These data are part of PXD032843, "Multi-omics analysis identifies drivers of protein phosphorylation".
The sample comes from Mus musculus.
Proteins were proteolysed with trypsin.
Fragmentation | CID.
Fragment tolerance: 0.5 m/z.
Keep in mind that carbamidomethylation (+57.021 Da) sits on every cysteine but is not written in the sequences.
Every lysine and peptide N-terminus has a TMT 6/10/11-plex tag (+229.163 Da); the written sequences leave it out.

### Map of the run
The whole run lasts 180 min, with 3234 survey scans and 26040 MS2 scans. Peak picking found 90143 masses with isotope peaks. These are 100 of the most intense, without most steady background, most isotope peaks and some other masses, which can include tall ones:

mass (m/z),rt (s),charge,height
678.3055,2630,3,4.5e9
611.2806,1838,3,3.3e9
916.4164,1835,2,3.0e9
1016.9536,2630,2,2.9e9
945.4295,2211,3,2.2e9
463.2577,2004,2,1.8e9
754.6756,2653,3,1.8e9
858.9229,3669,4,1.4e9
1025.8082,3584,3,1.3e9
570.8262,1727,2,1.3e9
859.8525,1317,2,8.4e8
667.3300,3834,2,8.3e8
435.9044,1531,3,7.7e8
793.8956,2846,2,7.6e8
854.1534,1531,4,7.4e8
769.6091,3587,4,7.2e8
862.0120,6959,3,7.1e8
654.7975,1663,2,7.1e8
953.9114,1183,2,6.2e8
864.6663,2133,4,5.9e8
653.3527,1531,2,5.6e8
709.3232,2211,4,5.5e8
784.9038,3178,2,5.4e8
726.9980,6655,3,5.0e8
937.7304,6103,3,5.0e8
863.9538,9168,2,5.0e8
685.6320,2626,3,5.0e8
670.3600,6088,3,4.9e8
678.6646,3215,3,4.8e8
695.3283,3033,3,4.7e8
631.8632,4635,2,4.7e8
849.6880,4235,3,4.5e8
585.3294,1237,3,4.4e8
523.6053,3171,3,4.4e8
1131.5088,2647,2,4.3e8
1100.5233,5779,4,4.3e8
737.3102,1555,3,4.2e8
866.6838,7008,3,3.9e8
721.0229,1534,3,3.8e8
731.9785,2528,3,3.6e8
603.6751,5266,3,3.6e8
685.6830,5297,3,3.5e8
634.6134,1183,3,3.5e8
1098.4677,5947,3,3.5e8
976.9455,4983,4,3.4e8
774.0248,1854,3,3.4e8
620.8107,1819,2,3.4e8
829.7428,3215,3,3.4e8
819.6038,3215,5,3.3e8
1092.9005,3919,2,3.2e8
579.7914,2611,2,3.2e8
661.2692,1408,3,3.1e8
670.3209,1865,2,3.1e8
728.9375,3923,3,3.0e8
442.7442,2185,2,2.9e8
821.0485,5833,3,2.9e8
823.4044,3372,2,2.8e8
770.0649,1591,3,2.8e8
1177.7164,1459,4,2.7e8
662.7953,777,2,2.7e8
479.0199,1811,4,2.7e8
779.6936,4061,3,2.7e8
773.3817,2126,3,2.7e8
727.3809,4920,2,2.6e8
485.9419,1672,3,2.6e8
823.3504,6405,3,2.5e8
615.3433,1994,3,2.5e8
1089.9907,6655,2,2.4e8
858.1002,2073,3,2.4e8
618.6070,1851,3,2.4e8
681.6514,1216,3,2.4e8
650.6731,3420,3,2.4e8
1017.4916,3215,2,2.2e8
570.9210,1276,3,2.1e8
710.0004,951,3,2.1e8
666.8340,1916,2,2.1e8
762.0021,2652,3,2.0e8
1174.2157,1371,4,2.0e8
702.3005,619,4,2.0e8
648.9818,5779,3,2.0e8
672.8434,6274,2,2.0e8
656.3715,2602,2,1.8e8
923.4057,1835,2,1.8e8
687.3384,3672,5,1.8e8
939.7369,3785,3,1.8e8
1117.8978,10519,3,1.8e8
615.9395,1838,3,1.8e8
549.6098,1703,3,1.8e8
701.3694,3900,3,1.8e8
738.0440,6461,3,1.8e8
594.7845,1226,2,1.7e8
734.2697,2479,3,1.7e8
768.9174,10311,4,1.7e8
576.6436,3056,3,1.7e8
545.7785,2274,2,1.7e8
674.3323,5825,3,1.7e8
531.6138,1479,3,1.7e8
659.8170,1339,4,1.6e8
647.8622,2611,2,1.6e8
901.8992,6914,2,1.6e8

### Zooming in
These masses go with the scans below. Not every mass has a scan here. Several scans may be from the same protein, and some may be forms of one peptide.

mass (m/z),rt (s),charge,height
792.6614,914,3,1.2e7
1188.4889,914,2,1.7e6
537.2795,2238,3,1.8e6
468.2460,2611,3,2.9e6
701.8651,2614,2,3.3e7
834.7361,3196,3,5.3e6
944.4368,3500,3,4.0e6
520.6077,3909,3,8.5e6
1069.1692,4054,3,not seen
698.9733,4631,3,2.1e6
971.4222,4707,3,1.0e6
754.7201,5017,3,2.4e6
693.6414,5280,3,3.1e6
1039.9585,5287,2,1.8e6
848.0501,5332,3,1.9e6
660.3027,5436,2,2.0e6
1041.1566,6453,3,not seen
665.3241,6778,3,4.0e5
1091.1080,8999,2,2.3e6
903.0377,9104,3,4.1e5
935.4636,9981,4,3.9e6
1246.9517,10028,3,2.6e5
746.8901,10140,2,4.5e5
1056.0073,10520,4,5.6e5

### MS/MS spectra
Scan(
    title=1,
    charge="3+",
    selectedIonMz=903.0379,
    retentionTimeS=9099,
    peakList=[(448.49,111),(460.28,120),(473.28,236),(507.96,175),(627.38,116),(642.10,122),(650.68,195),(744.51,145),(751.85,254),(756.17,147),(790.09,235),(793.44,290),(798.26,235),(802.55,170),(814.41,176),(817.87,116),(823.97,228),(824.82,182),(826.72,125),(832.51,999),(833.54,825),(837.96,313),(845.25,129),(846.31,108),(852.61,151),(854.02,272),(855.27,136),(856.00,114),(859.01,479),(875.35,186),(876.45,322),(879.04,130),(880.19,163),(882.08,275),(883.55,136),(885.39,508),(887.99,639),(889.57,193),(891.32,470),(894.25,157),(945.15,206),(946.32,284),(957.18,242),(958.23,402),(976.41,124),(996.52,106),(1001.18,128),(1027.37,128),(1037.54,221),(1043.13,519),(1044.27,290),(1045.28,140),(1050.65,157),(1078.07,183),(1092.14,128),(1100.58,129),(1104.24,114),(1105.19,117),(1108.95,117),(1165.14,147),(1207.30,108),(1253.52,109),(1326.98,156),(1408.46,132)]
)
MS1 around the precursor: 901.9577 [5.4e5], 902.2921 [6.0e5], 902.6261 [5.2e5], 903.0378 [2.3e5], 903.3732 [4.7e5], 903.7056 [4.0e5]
Rank 1: SHS(ph)CDFPCSDTFSNFTFWR
Est. probability: 80%
Competing matches: S(ph)HSCDFPCSDTFSNFTFWR (prob. 20%)
Fragment matches under the best match:
473.28: b6-H3PO4^2+
751.85: b10^2+
793.44: b11-H2O^2+
798.26: b5-H3PO4
802.55: b11^2+
976.41: b14^2+
1001.18: b15-H3PO4^2+
1100.58: b16^2+
1165.14: b17-H2O^2+

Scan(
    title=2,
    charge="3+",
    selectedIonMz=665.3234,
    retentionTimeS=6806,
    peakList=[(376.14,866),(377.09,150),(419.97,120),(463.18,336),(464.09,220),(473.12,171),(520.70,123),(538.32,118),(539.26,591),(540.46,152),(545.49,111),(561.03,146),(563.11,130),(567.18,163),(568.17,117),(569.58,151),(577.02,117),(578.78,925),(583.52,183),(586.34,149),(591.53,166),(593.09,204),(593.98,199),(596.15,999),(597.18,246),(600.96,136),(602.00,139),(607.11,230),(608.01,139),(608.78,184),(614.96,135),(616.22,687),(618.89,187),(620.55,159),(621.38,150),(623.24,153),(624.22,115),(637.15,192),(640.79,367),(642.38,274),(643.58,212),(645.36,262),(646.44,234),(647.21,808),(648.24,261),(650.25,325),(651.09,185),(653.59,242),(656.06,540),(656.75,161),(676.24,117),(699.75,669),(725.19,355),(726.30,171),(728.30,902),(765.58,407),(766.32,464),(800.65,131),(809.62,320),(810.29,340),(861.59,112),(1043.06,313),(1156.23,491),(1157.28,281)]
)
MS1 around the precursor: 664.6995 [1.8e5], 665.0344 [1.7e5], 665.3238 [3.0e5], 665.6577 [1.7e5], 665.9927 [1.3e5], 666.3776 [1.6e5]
Rank 1: SWDS(ph)EEILEGYK
Est. probability: 60%
Competing matches: S(ph)WDSEEILEGYK (prob. 35%)
Fragment matches under the best match:
376.14: y1
377.09: y1 iso1
473.12: b6-H3PO4^2+
539.26: y2
540.46: y2 iso1
578.78: b7^2+
586.34: b8-H3PO4^2+
596.15: y3
597.18: y3 iso1
699.75: b9^2+
725.19: y4
726.30: y4 iso1
728.30: b10^2+
810.29: b11^2+
1043.06: b6
1156.23: b7
1157.28: b7 iso1

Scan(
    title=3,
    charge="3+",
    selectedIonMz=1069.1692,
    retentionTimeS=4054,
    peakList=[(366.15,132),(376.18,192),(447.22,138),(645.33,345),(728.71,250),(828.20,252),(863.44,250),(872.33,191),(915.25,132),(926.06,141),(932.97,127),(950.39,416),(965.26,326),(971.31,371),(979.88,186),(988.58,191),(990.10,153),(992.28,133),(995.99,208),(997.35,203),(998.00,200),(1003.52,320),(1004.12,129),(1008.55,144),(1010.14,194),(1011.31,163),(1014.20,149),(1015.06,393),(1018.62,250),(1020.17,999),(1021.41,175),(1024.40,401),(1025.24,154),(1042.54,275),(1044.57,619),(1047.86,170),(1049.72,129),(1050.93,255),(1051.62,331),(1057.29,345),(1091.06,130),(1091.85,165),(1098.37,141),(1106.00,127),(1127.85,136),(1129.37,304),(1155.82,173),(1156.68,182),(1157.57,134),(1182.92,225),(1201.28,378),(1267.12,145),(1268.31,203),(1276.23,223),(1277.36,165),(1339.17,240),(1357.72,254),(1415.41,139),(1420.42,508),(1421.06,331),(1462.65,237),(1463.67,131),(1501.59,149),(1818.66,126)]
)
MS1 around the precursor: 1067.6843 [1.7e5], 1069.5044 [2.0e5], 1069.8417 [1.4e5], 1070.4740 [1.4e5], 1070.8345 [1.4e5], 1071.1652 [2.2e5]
Rank 1: QSPQSASLTFGEGTES(ph)PGGQSCQQAK
Est. probability: 70%
Competing matches: QSPQSASLTFGEGT(ph)ESPGGQSCQQAK (prob. 5%); QSPQSASLTFGEGTESPGGQS(ph)CQQAK (prob. 5%); something else (prob. 20%)
Fragment matches under the best match:
376.18: y1
447.22: y2
645.33: y10^2+
728.71: y11^2+
828.20: b6
863.44: y5
872.33: y14^2+
915.25: b7
950.39: y6
965.26: y16^2+
990.10: y17-H3PO4^2+
1129.37: b9
1267.12: b23-H3PO4^2+
1268.31: y22^2+
1415.41: b25^2+ or y25-H2O^2+
1462.65: b12
1463.67: b12 iso1
1501.59: b13-H2O

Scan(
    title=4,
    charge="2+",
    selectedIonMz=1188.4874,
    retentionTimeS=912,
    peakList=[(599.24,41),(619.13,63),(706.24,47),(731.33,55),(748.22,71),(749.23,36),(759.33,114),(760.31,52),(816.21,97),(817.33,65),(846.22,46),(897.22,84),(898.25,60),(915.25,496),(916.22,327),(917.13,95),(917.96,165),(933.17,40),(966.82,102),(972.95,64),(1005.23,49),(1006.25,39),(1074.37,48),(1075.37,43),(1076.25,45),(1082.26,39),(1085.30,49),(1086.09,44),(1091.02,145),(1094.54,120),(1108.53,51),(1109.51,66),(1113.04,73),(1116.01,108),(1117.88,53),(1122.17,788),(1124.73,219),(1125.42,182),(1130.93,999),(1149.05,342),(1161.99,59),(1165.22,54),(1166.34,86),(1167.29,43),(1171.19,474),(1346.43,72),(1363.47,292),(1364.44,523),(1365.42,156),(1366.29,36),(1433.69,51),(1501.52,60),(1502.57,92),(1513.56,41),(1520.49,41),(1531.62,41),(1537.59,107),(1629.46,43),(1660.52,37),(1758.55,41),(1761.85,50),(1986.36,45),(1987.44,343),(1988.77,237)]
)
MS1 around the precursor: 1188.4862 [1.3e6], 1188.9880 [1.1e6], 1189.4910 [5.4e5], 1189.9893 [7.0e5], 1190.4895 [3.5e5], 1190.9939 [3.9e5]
Rank 1: SGPQCSS(ph)PTCQEETEDVR
Est. probability: 85%
Competing matches: SGPQCSSPT(ph)CQEETEDVR (prob. 10%)
Fragment matches under the best match:
599.24: b4
619.13: y5
748.22: y6
749.23: y6 iso1
759.33: b5
846.22: b6
915.25: b7-H3PO4
916.22: b7-H3PO4 iso1
1005.23: y8
1006.25: y8 iso1
1082.26: a8
1165.22: y9
1346.43: y11-NH3
1363.47: y11
1513.56: y12-NH3
1987.44: b15

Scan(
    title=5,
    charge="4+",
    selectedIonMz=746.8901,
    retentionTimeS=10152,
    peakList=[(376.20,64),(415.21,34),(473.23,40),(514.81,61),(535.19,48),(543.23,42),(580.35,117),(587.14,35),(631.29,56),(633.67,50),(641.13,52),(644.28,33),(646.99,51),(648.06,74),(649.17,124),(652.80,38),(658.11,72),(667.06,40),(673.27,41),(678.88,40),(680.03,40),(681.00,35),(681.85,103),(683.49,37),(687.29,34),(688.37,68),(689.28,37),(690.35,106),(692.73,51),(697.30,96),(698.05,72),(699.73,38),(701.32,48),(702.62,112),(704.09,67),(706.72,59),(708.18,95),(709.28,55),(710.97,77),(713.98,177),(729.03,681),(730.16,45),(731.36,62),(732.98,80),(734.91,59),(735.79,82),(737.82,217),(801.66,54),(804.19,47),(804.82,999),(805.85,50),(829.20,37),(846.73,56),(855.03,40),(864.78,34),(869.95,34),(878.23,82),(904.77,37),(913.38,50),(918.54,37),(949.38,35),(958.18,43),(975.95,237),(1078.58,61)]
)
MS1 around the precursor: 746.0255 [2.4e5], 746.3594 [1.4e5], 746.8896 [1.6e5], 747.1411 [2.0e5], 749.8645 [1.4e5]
Rank 1: AVQLMQQMANSNGSILPSALSAS(ph)K
Est. probability: 75%
Competing matches: AVQLMQQMANSNGSILPSALS(ph)ASK (prob. 15%)
Fragment matches under the best match:
376.20: y1
543.23: y2
580.35: b8^2+
701.32: y4
878.23: y15^2+

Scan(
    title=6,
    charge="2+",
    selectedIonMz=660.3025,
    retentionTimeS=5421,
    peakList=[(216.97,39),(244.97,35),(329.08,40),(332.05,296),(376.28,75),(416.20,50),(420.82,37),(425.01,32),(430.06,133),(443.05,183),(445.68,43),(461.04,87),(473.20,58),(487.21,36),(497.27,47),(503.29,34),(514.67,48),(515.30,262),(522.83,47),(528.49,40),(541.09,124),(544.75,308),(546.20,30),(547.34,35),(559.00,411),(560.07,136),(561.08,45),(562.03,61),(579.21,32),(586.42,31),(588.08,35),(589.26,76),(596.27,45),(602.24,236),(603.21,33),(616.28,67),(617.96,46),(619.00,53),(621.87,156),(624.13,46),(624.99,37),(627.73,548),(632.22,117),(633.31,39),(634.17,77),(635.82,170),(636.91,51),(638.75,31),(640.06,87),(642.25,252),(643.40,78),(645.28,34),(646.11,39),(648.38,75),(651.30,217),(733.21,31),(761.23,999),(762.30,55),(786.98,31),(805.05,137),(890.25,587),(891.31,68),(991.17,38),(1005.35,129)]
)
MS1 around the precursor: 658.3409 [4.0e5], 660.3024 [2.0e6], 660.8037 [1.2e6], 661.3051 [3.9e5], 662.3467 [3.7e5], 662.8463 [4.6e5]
Rank 1: VSVFVEDT(ph)D
Est. probability: 99%
Competing matches: n/a
Fragment matches:
216.97: y2-H3PO4
329.08: b1
332.05: y3-H3PO4
416.20: b2
430.06: y3
461.04: y4-H3PO4
487.21: a3
497.27: b3-H2O
515.30: b3
541.09: y4-H2O
559.00: y4
640.06: y5-H2O
651.30: parent-H2O^2+
761.23: b5
762.30: b5 iso1
805.05: y6
890.25: b6
891.31: b6 iso1
991.17: y8
1005.35: b7

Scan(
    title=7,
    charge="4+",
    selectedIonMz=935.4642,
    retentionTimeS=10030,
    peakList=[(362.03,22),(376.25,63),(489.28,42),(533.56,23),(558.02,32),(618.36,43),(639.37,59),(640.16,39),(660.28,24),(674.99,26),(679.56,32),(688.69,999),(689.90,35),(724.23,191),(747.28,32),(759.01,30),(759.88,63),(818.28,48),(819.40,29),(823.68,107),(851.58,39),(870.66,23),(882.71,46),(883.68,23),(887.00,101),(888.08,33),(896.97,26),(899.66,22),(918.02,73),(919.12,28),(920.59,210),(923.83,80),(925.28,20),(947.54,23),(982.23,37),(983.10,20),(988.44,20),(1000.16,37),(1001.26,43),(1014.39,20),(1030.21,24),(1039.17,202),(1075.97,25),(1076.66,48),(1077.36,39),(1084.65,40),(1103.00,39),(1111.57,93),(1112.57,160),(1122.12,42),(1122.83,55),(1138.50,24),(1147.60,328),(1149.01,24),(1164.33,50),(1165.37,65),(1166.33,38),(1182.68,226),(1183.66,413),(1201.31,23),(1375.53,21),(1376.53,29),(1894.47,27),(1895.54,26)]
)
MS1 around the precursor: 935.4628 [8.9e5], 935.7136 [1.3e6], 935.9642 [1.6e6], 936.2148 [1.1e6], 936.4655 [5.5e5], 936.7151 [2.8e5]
Rank 1: AQTEMQFVNEEDLESLGAAAPPS(ph)PVAEELK
Est. probability: 99%
Competing matches: n/a
Fragment matches:
376.25: y1
489.28: y2
618.36: y3
639.37: y10-H3PO4^2+
674.99: y11-H3PO4^2+
688.69: y10^2+
724.23: y11^2+
747.28: y4
818.28: y5
819.40: y5 iso1
823.68: y14^2+
1014.39: y7
1075.97: b17^2+
1111.57: b18^2+
1182.68: b20^2+
1375.53: y10

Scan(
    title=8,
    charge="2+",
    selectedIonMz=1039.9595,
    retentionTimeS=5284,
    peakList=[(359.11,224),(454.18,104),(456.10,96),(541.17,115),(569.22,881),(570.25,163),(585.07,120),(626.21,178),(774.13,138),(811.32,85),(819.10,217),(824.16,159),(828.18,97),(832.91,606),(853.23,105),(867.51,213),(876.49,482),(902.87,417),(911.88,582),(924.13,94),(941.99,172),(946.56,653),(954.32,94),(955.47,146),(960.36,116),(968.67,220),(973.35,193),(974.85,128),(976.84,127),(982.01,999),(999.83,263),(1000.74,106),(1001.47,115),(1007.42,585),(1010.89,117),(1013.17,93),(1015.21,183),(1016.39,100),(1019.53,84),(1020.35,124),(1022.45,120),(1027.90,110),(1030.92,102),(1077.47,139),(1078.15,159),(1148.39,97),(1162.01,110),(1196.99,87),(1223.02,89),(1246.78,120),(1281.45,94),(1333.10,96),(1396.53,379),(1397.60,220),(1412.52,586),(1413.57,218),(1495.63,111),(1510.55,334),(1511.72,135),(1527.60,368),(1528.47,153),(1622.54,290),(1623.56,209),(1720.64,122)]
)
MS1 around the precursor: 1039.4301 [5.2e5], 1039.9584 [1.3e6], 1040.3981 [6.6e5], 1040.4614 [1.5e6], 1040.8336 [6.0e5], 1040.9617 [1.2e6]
Rank 1: EPLPPFENQDMHSAS(ph)A
Est. probability: 80%
Competing matches: EPLPPFENQDMHS(ph)ASA (prob. 20%)
Fragment matches under the best match:
359.11: b1
454.18: y5-H3PO4
456.10: b2
541.17: a3
569.22: b3
570.25: b3 iso1
585.07: y6-H3PO4 or y10^2+
828.18: y8-H3PO4
832.91: b12^2+
876.49: b13^2+
911.88: b14^2+
946.56: b15-H3PO4^2+
1030.92: parent-H2O^2+
1281.45: b9
1396.53: b10
1397.60: b10 iso1
1412.52: y13-H3PO4
1510.55: y13
1511.72: y13 iso1
1527.60: b11
1528.47: b11 iso1
1622.54: y15-H3PO4
1720.64: y15

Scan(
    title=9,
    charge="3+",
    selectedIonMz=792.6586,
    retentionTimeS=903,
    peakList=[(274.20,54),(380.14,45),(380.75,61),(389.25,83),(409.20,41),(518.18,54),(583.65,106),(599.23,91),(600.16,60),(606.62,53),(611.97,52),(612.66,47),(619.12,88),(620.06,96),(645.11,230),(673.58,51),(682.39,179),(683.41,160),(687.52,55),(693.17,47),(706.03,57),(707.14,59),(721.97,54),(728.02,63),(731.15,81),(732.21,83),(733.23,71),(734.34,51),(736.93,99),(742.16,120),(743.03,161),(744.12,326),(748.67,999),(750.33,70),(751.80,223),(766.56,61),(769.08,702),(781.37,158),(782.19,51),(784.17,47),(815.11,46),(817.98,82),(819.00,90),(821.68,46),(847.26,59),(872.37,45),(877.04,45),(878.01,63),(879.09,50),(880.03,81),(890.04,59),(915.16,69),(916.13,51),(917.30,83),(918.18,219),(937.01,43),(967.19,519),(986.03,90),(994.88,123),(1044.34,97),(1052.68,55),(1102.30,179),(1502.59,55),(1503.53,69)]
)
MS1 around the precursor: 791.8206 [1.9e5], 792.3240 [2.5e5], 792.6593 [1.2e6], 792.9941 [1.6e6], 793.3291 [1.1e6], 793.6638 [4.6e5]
Same neutral mass as scan 4, at another charge and at about the same time. Recurring here: that scan's b4, y5 and y6.
Rank 1: SGPQCSS(ph)PTCQEETEDVR
Est. probability: 75%
Competing matches: SGPQCS(ph)SPTCQEETEDVR (prob. 20%)
Fragment matches under the best match:
274.20: y2
389.25: y3
518.18: y4
583.65: y9^2+
599.23: b4
619.12: y5
682.39: y11^2+
731.15: y6-NH3 or a5
748.67: y6
750.33: b11^2+
994.88: b15^2+
1052.68: b17-H3PO4^2+

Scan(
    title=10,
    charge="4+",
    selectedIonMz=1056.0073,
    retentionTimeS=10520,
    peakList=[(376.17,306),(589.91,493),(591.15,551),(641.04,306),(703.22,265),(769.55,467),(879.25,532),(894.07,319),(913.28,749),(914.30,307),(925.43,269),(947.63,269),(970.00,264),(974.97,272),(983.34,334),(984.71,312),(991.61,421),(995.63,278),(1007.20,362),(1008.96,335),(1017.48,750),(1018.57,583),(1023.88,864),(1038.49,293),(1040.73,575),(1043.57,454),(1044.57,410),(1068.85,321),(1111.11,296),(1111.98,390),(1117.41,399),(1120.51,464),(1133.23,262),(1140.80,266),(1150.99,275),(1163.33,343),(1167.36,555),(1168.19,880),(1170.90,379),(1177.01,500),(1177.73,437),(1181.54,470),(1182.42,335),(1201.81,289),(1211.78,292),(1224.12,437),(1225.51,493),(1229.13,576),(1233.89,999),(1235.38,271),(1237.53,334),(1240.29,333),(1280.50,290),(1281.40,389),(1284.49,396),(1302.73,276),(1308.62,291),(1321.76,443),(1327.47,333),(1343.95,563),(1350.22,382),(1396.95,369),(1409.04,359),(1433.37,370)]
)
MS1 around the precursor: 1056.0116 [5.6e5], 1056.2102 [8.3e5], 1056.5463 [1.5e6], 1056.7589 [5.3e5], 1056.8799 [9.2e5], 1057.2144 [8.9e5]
Rank 1: LGDNGEAFFVQETDNDQEIIPMYLATS(ph)PILSEGAAR
Est. probability: 50%
Competing matches: LGDNGEAFFVQETDNDQEIIPMYLAT(ph)SPILSEGAAR (prob. 10%); LGDNGEAFFVQETDNDQEIIPMY(ph)LATSPILSEGAAR (prob. 5%); something else (prob. 35%)
Fragment matches under the best match:
589.91: y6
703.22: y7
913.28: y9
914.30: y9 iso1
1111.11: b18-H2O^2+
1120.51: y20^2+
1177.01: b19^2+
1177.73: y21^2+
1181.54: y11
1182.42: y11 iso1
1235.38: y12-NH3 or y22^2+
1281.40: b21^2+

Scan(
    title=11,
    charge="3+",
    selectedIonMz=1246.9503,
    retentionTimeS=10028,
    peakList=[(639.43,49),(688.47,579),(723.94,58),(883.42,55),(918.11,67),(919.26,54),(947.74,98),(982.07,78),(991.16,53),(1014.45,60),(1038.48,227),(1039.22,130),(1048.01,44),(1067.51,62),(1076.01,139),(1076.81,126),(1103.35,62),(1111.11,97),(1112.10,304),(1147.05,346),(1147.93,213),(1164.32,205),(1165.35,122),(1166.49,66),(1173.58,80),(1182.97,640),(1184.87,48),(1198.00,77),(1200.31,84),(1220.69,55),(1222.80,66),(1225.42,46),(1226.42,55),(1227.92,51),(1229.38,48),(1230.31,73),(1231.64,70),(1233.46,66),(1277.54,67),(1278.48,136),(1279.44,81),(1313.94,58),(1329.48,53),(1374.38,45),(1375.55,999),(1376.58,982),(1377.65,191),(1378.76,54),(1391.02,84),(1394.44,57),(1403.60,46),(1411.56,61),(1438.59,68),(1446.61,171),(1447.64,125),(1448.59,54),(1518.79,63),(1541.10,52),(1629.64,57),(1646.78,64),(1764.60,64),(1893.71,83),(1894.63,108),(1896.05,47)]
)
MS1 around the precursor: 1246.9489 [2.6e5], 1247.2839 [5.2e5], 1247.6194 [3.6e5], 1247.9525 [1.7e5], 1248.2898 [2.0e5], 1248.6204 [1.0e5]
The same neutral mass as scan 7, at another charge and at about the same time. The peaks in common include scan 7's b17^2+, b20^2+, y7, y10 and y10^2+.
Rank 1: AQTEMQFVNEEDLESLGAAAPPS(ph)PVAEELK
Est. probability: 90%
Competing matches: n/a
Fragment matches:
688.47: y10^2+
1014.45: y7
1038.48: b16-H2O^2+
1076.01: b17^2+
1147.05: b19^2+
1164.32: b8
1165.35: b8 iso1
1173.58: b20-H2O^2+
1182.97: b20^2+
1277.54: y10-H3PO4
1278.48: y9 or b9
1313.94: b23-H3PO4^2+
1375.55: y10
1376.58: y10 iso1
1446.61: y11
1541.10: y26^2+
1646.78: y28-H2O^2+
1764.60: b13
1893.71: b14
1894.63: b14 iso1

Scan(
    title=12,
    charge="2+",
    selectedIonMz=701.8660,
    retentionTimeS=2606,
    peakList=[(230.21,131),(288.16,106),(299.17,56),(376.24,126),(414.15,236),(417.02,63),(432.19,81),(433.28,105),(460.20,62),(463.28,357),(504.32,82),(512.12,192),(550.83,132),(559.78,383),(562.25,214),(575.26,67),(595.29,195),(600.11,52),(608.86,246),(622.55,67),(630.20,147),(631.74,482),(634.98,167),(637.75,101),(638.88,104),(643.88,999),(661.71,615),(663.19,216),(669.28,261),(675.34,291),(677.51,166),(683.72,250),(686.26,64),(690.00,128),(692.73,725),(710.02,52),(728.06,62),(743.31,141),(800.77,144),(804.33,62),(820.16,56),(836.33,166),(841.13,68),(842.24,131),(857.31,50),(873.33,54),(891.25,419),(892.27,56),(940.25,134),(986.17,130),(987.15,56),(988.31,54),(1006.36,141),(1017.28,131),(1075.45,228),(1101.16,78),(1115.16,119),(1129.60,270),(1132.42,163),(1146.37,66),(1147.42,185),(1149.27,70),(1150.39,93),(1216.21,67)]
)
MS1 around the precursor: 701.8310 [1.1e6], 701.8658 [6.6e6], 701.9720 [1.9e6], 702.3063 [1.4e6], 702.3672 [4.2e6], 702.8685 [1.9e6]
Rank 1: S(ph)DSELVSK
Est. probability: 95%
Competing matches: n/a
Fragment matches:
376.24: y1
414.15: b2-H3PO4
463.28: y2
512.12: b2
562.25: y3
630.20: b4-H3PO4
675.34: y4
692.73: parent-H2O^2+
710.02: b4-H2O
728.06: b4
743.31: b5-H3PO4
804.33: y5
841.13: b5
873.33: y6-H2O
891.25: y6
892.27: y6 iso1
940.25: b6
1006.36: y7

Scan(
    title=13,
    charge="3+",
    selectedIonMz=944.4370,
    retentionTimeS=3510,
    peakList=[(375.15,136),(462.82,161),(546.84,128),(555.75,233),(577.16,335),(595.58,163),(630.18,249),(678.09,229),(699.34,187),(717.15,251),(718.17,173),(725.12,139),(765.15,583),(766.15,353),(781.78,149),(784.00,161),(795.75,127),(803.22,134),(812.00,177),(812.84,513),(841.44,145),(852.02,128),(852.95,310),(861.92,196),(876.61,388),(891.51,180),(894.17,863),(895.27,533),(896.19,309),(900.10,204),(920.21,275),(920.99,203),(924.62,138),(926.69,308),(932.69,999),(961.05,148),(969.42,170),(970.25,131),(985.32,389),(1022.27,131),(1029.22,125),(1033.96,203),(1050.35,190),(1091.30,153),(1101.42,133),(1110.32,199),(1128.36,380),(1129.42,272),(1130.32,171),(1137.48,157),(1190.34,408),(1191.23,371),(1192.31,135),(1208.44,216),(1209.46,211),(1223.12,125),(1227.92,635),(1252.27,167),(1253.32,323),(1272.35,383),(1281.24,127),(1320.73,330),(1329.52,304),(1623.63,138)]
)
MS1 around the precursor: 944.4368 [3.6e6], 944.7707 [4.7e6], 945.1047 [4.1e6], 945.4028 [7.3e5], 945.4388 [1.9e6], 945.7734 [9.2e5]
Rank 1: SANQS(ph)PQSVGGSGIDSGVESTSDSLR
Est. probability: 60%
Competing matches: SANQSPQSVGGS(ph)GIDSGVESTSDSLR (prob. 20%); SANQSPQS(ph)VGGSGIDSGVESTSDSLR (prob. 10%)
Fragment matches under the best match:
375.15: y3
577.16: y5
630.18: b4
678.09: y6
765.15: y7
766.15: y7 iso1
784.00: y16^2+
803.22: y17-H2O^2+
812.84: y17^2+
861.92: y18^2+
891.51: b16^2+
894.17: b6 or y8
920.21: b17^2+ or b18-H3PO4^2+
969.42: y20^2+ or b18^2+
985.32: b19-H3PO4^2+
1022.27: b7
1033.96: b19^2+
1050.35: y10
1091.30: b8-H2O
1101.42: y22^2+
1110.32: b9-H3PO4
1128.36: b21^2+
1137.48: y11
1190.34: b9-H2O
1191.23: b9-H2O iso1
1208.44: b9
1252.27: y12
1272.35: b24^2+
1329.52: b25^2+
1623.63: y17

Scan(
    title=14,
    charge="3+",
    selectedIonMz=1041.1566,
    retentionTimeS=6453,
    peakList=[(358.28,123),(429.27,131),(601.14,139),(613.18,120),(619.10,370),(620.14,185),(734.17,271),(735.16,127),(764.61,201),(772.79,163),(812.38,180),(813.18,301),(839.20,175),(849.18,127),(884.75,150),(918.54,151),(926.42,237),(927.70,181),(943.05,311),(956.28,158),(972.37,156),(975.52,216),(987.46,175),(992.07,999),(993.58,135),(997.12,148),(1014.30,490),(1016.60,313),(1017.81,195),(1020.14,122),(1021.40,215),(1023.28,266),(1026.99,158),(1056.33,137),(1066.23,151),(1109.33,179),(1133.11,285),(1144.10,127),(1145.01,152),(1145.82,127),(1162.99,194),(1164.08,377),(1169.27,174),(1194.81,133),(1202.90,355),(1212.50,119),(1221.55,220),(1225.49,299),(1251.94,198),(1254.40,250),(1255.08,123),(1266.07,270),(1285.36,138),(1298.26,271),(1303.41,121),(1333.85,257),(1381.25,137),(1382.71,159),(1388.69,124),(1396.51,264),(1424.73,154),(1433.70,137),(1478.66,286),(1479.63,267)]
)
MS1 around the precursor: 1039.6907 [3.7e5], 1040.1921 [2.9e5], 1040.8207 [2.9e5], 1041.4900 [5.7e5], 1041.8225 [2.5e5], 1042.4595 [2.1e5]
Rank 1: QASPLISPLLNDQACPRT(ph)DDEEEGR as its M+1 isotope
Est. probability: 80%
Competing matches: QASPLIS(ph)PLLNDQACPRTDDEEEGR as its M+1 isotope (prob. 10%); QASPLISPLLN(deam)DQACPRT(ph)DDEEEGR (prob. 5%)
Fragment matches under the best match:
429.27: b2
601.14: y5-H2O
613.18: b4
619.10: y5
620.14: y5 iso1
734.17: y6
735.16: y6 iso1
772.79: y13-H3PO4^2+
813.18: y13-H2O^2+ or y13-NH3^2+
849.18: y7
926.42: b7
1145.01: b19-H3PO4^2+
1169.27: y9-NH3
1202.90: b20-H3PO4^2+
1251.94: b20^2+
1254.40: y21^2+
1303.41: y22^2+
1424.73: b24-H3PO4^2+
1478.66: b12
1479.63: b12 iso1

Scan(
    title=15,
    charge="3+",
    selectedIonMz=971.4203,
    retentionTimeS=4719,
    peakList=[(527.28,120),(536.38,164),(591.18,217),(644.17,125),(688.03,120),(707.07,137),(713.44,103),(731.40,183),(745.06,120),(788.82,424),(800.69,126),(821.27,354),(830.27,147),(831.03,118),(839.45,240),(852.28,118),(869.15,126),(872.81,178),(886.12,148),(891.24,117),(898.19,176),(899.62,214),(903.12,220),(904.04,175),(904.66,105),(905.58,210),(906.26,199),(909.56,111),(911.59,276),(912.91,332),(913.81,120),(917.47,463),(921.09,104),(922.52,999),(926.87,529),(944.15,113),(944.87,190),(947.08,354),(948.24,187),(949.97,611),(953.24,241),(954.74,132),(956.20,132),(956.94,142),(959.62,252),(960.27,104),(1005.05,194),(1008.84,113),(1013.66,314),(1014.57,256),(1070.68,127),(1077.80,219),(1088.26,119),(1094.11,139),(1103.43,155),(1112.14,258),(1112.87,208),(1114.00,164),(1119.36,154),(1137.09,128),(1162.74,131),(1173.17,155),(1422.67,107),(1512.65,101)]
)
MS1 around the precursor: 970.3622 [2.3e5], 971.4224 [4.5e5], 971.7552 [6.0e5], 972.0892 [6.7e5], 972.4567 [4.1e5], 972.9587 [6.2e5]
Rank 1: MNFQAIHSESSDTFSDQS(ph)PTM(ox)AR
Est. probability: 95%
Competing matches: n/a
Fragment matches:
536.38: b7^2+
591.18: y5
688.03: b10^2+
731.40: b11^2+
788.82: b12^2+
821.27: b5
839.45: b13^2+
912.91: b14^2+
917.47: b6-NH3
1005.05: b16-H2O^2+
1013.66: b16^2+
1088.26: y9

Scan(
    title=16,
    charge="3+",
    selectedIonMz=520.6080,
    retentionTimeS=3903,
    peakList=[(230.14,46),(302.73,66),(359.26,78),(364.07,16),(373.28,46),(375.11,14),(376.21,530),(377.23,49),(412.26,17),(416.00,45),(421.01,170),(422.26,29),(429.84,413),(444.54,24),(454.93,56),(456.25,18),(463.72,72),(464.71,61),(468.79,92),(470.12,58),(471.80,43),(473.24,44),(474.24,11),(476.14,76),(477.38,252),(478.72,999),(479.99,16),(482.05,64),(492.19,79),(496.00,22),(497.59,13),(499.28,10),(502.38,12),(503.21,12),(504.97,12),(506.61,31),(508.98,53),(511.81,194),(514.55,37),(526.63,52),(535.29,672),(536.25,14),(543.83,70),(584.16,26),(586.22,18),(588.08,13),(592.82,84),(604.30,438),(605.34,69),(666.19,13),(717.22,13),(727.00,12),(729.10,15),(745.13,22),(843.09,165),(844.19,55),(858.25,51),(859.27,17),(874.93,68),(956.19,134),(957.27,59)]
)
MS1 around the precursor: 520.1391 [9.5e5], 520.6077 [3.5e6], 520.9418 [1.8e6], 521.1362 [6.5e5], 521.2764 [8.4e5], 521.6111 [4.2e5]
Rank 1: SSS(ph)TGNLLDK
Est. probability: 35%
Competing matches: SS(ph)STGNLLDK (prob. 35%); S(ph)SSTGNLLDK (prob. 25%)
Fragment matches under the best match:
302.73: y3^2+
373.28: b6-H3PO4^2+
376.21: y1
377.23: y1 iso1
422.26: b6^2+
429.84: b7-H3PO4^2+
478.72: b7^2+
535.29: b8^2+
543.83: b9-H3PO4^2+
592.82: b9^2+
604.30: y3
605.34: y3 iso1
745.13: b6-H3PO4
843.09: b6
844.19: b6 iso1
858.25: b7-H3PO4
859.27: b7-H3PO4 iso1
956.19: b7
957.27: b7 iso1

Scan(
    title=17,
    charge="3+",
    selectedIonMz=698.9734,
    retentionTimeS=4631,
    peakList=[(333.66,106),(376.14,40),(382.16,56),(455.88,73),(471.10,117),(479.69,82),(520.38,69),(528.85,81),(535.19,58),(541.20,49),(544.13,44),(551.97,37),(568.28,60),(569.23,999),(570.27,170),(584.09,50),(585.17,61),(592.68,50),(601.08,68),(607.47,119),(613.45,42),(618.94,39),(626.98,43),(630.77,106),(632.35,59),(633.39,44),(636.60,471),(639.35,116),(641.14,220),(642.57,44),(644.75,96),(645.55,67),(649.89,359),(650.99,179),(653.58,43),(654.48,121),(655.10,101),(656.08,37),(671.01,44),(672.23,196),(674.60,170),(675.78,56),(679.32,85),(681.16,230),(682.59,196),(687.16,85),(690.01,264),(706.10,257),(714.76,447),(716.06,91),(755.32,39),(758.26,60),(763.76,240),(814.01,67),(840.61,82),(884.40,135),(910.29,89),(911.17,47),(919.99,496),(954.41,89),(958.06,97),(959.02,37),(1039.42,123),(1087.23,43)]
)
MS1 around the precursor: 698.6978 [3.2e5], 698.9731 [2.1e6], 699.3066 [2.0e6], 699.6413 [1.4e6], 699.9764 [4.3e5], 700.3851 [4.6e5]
Rank 1: EPLPPFENQDM(ox)HSAS(ph)A
Est. probability: 95%
Competing matches: n/a
Fragment matches:
479.69: y9-H3PO4^2+
528.85: y9^2+
541.20: a3
544.13: y10-H3PO4^2+
551.97: y5
569.23: b3
570.27: b3 iso1
601.08: y6-H3PO4
641.14: b9^2+
681.16: y6-H2O
690.01: b10-H2O^2+
714.76: y13-H3PO4^2+ or y12^2+
716.06: y7-H3PO4
814.01: y7
884.40: b13^2+
910.29: b6
911.17: b6 iso1
919.99: b14^2+
954.41: b15-H3PO4^2+
1039.42: b7
1087.23: y10-H3PO4

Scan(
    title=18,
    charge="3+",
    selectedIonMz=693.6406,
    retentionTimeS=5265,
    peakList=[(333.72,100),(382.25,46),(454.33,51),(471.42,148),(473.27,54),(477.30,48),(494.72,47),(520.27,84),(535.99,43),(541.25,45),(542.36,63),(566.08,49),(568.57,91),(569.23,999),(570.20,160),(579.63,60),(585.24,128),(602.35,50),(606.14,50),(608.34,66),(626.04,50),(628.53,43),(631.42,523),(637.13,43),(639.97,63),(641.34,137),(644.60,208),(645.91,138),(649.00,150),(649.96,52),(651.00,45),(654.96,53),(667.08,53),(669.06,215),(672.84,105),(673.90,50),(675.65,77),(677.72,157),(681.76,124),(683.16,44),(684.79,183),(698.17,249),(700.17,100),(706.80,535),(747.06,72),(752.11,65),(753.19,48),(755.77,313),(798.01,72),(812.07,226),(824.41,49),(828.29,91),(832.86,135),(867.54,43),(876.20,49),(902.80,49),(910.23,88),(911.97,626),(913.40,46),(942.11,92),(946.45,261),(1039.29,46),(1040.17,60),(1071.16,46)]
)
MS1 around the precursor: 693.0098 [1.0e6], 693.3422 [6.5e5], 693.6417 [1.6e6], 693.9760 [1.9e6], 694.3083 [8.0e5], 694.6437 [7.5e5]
Relative to scan 17, this peptide measures about 16.00 Da lighter. The peaks in common include scan 17's b3 and b9^2+. Moved by the same mass, divided by the ion's charge: scan 17's b14^2+ to 911.97.
Rank 1: EPLPPFENQDMHSAS(ph)A
Est. probability: 85%
Competing matches: EPLPPFENQDMHS(ph)ASA (prob. 15%)
Fragment matches under the best match:
454.33: y5-H3PO4
568.57: b8-H2O^2+
569.23: b3
570.20: b3 iso1
585.24: y6-H3PO4 or y10^2+
641.34: b9^2+
683.16: y6
700.17: y7-H3PO4
706.80: y13-H3PO4^2+ or y12^2+
755.77: y13^2+
812.07: y15-H3PO4^2+ or y14^2+
828.29: y8-H3PO4
832.86: b12^2+
911.97: b14^2+
946.45: b15-H3PO4^2+

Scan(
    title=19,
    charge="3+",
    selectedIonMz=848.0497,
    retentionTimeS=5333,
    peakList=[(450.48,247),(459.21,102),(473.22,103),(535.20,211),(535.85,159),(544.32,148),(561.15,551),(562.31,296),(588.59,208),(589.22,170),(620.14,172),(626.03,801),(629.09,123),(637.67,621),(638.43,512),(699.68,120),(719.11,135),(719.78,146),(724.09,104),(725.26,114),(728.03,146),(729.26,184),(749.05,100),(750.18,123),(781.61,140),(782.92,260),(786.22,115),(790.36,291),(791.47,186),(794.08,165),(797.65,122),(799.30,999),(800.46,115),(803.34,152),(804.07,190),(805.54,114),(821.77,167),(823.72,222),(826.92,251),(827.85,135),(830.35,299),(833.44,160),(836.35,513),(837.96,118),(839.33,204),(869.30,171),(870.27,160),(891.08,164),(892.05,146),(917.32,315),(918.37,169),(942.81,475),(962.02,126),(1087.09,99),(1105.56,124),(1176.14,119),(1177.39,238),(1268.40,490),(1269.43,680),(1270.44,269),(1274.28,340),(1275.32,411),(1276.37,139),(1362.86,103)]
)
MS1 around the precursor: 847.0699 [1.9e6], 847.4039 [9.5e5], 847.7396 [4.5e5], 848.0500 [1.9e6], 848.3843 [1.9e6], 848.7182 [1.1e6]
Rank 1: ENFPSISTYPQSAS(ph)YPSSDR
Est. probability: 60%
Competing matches: ENFPSISTYPQS(ph)ASYPSSDR (prob. 35%)
Fragment matches under the best match:
473.22: b2
561.15: y5
589.22: y10^2+
620.14: b3
637.67: y11^2+
719.11: y12^2+
724.09: y6
786.22: b5-H2O
804.07: b5 or y14-H2O^2+
891.08: y7
917.32: b6
918.37: b6 iso1
942.81: b15-H3PO4^2+
962.02: y17^2+ or y8
1105.56: b8
1177.39: y10
1268.40: b9
1274.28: y11

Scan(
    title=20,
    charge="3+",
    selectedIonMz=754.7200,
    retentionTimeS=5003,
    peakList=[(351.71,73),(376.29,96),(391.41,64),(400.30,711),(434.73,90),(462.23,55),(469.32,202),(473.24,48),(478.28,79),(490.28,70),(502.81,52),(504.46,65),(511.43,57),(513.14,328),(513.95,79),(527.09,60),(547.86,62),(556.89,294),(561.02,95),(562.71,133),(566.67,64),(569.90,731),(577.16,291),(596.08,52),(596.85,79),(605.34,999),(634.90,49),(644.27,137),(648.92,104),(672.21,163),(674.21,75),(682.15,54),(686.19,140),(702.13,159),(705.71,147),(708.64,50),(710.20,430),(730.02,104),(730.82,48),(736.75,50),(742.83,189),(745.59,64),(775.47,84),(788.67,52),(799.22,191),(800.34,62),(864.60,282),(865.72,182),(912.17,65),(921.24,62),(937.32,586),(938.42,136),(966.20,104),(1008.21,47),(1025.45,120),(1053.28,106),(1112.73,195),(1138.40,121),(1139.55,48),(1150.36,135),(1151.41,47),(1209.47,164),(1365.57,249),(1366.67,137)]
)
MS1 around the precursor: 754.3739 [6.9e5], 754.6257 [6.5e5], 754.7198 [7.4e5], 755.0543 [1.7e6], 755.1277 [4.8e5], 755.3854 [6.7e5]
Rank 1: SNGPTPELLASS(ph)PPDNK
Est. probability: 95%
Competing matches: n/a
Fragment matches:
351.71: y4^2+
376.29: y1
400.30: y5^2+
434.73: y6-H3PO4^2+
478.28: y7-H3PO4^2+
490.28: y2
513.14: b8^2+
527.09: y7^2+
562.71: y8^2+
569.90: b9^2+
605.34: b10^2+ or y3
648.92: b11^2+
686.19: b5
702.13: y4
788.67: y12^2+
799.22: y5
800.34: y5 iso1
912.17: b7
966.20: y6
1025.45: b8
1053.28: y7
1138.40: b9
1209.47: b10
1365.57: b12-H3PO4
1366.67: b12-H3PO4 iso1

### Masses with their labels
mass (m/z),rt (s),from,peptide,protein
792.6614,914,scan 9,SGPQCSS(ph)PTCQEETEDVR (site uncertain),Palmd
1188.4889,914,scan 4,SGPQCSS(ph)PTCQEETEDVR (site uncertain),Palmd
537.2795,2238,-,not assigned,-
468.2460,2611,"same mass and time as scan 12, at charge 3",S(ph)DSELVSK,Lpin1
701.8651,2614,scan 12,S(ph)DSELVSK,Lpin1
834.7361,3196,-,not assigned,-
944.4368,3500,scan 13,SANQS(ph)PQSVGGSGIDSGVESTSDSLR (site uncertain),Lpin1
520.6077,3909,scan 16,SSS(ph)TGNLLDK (site uncertain),Baiap2
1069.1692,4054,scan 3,QSPQSASLTFGEGTES(ph)PGGQSCQQAK (site uncertain),Farp1
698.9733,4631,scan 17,EPLPPFENQDM(ox)HSAS(ph)A,Lpin1
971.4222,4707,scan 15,MNFQAIHSESSDTFSDQS(ph)PTM(ox)AR,Lpin1
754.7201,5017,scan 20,SNGPTPELLASS(ph)PPDNK,Farp1
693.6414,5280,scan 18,EPLPPFENQDMHSAS(ph)A (site uncertain),Lpin1
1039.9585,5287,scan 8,EPLPPFENQDMHSAS(ph)A (site uncertain),Lpin1
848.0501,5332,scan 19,ENFPSISTYPQSAS(ph)YPSSDR (site uncertain),a variant or close relative of Lpin1
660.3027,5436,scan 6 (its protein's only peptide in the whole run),VSVFVEDT(ph)D,Mpzl2 (rests on one peptide)
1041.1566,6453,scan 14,QASPLISPLLNDQACPRT(ph)DDEEEGR as its M+1 isotope (modification uncertain),Farp1
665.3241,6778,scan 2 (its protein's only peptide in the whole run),SWDS(ph)EEILEGYK (site uncertain),Nars1 (rests on one peptide)
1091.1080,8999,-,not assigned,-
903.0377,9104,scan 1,SHS(ph)CDFPCSDTFSNFTFWR (site uncertain),Lpin1
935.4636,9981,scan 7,AQTEMQFVNEEDLESLGAAAPPS(ph)PVAEELK,Lpin1
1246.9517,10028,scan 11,AQTEMQFVNEEDLESLGAAAPPS(ph)PVAEELK,Lpin1
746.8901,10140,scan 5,AVQLMQQMANSNGSILPSALSAS(ph)K (site uncertain),Baiap2
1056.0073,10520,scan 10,LGDNGEAFFVQETDNDQEIIPMYLATS(ph)PILSEGAAR (uncertain),"Lpin1, if the peptide is right"

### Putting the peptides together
- Scans 1, 7, 8, 11, 12, 13, 15, 17, 18 and 19: 7 peptides of Phosphatidate phosphatase LPIN1 (Lpin1, Q91ZP3) or of its close relatives. Scan 10 may belong here too.
- Scans 3, 14 and 20: 3 peptides of FERM, ARHGEF and pleckstrin domain-containing protein 1 (Farp1, F8VPU2). These scans cover residues 388-413, 510-534 and 864-880 of its 1048 residues.
- Scans 5 and 16: 2 peptides of BAR/IMD domain-containing adapter protein 2 (Baiap2, Q8BKX1). These scans cover residues 240-263 and 453-462 of its 535 residues.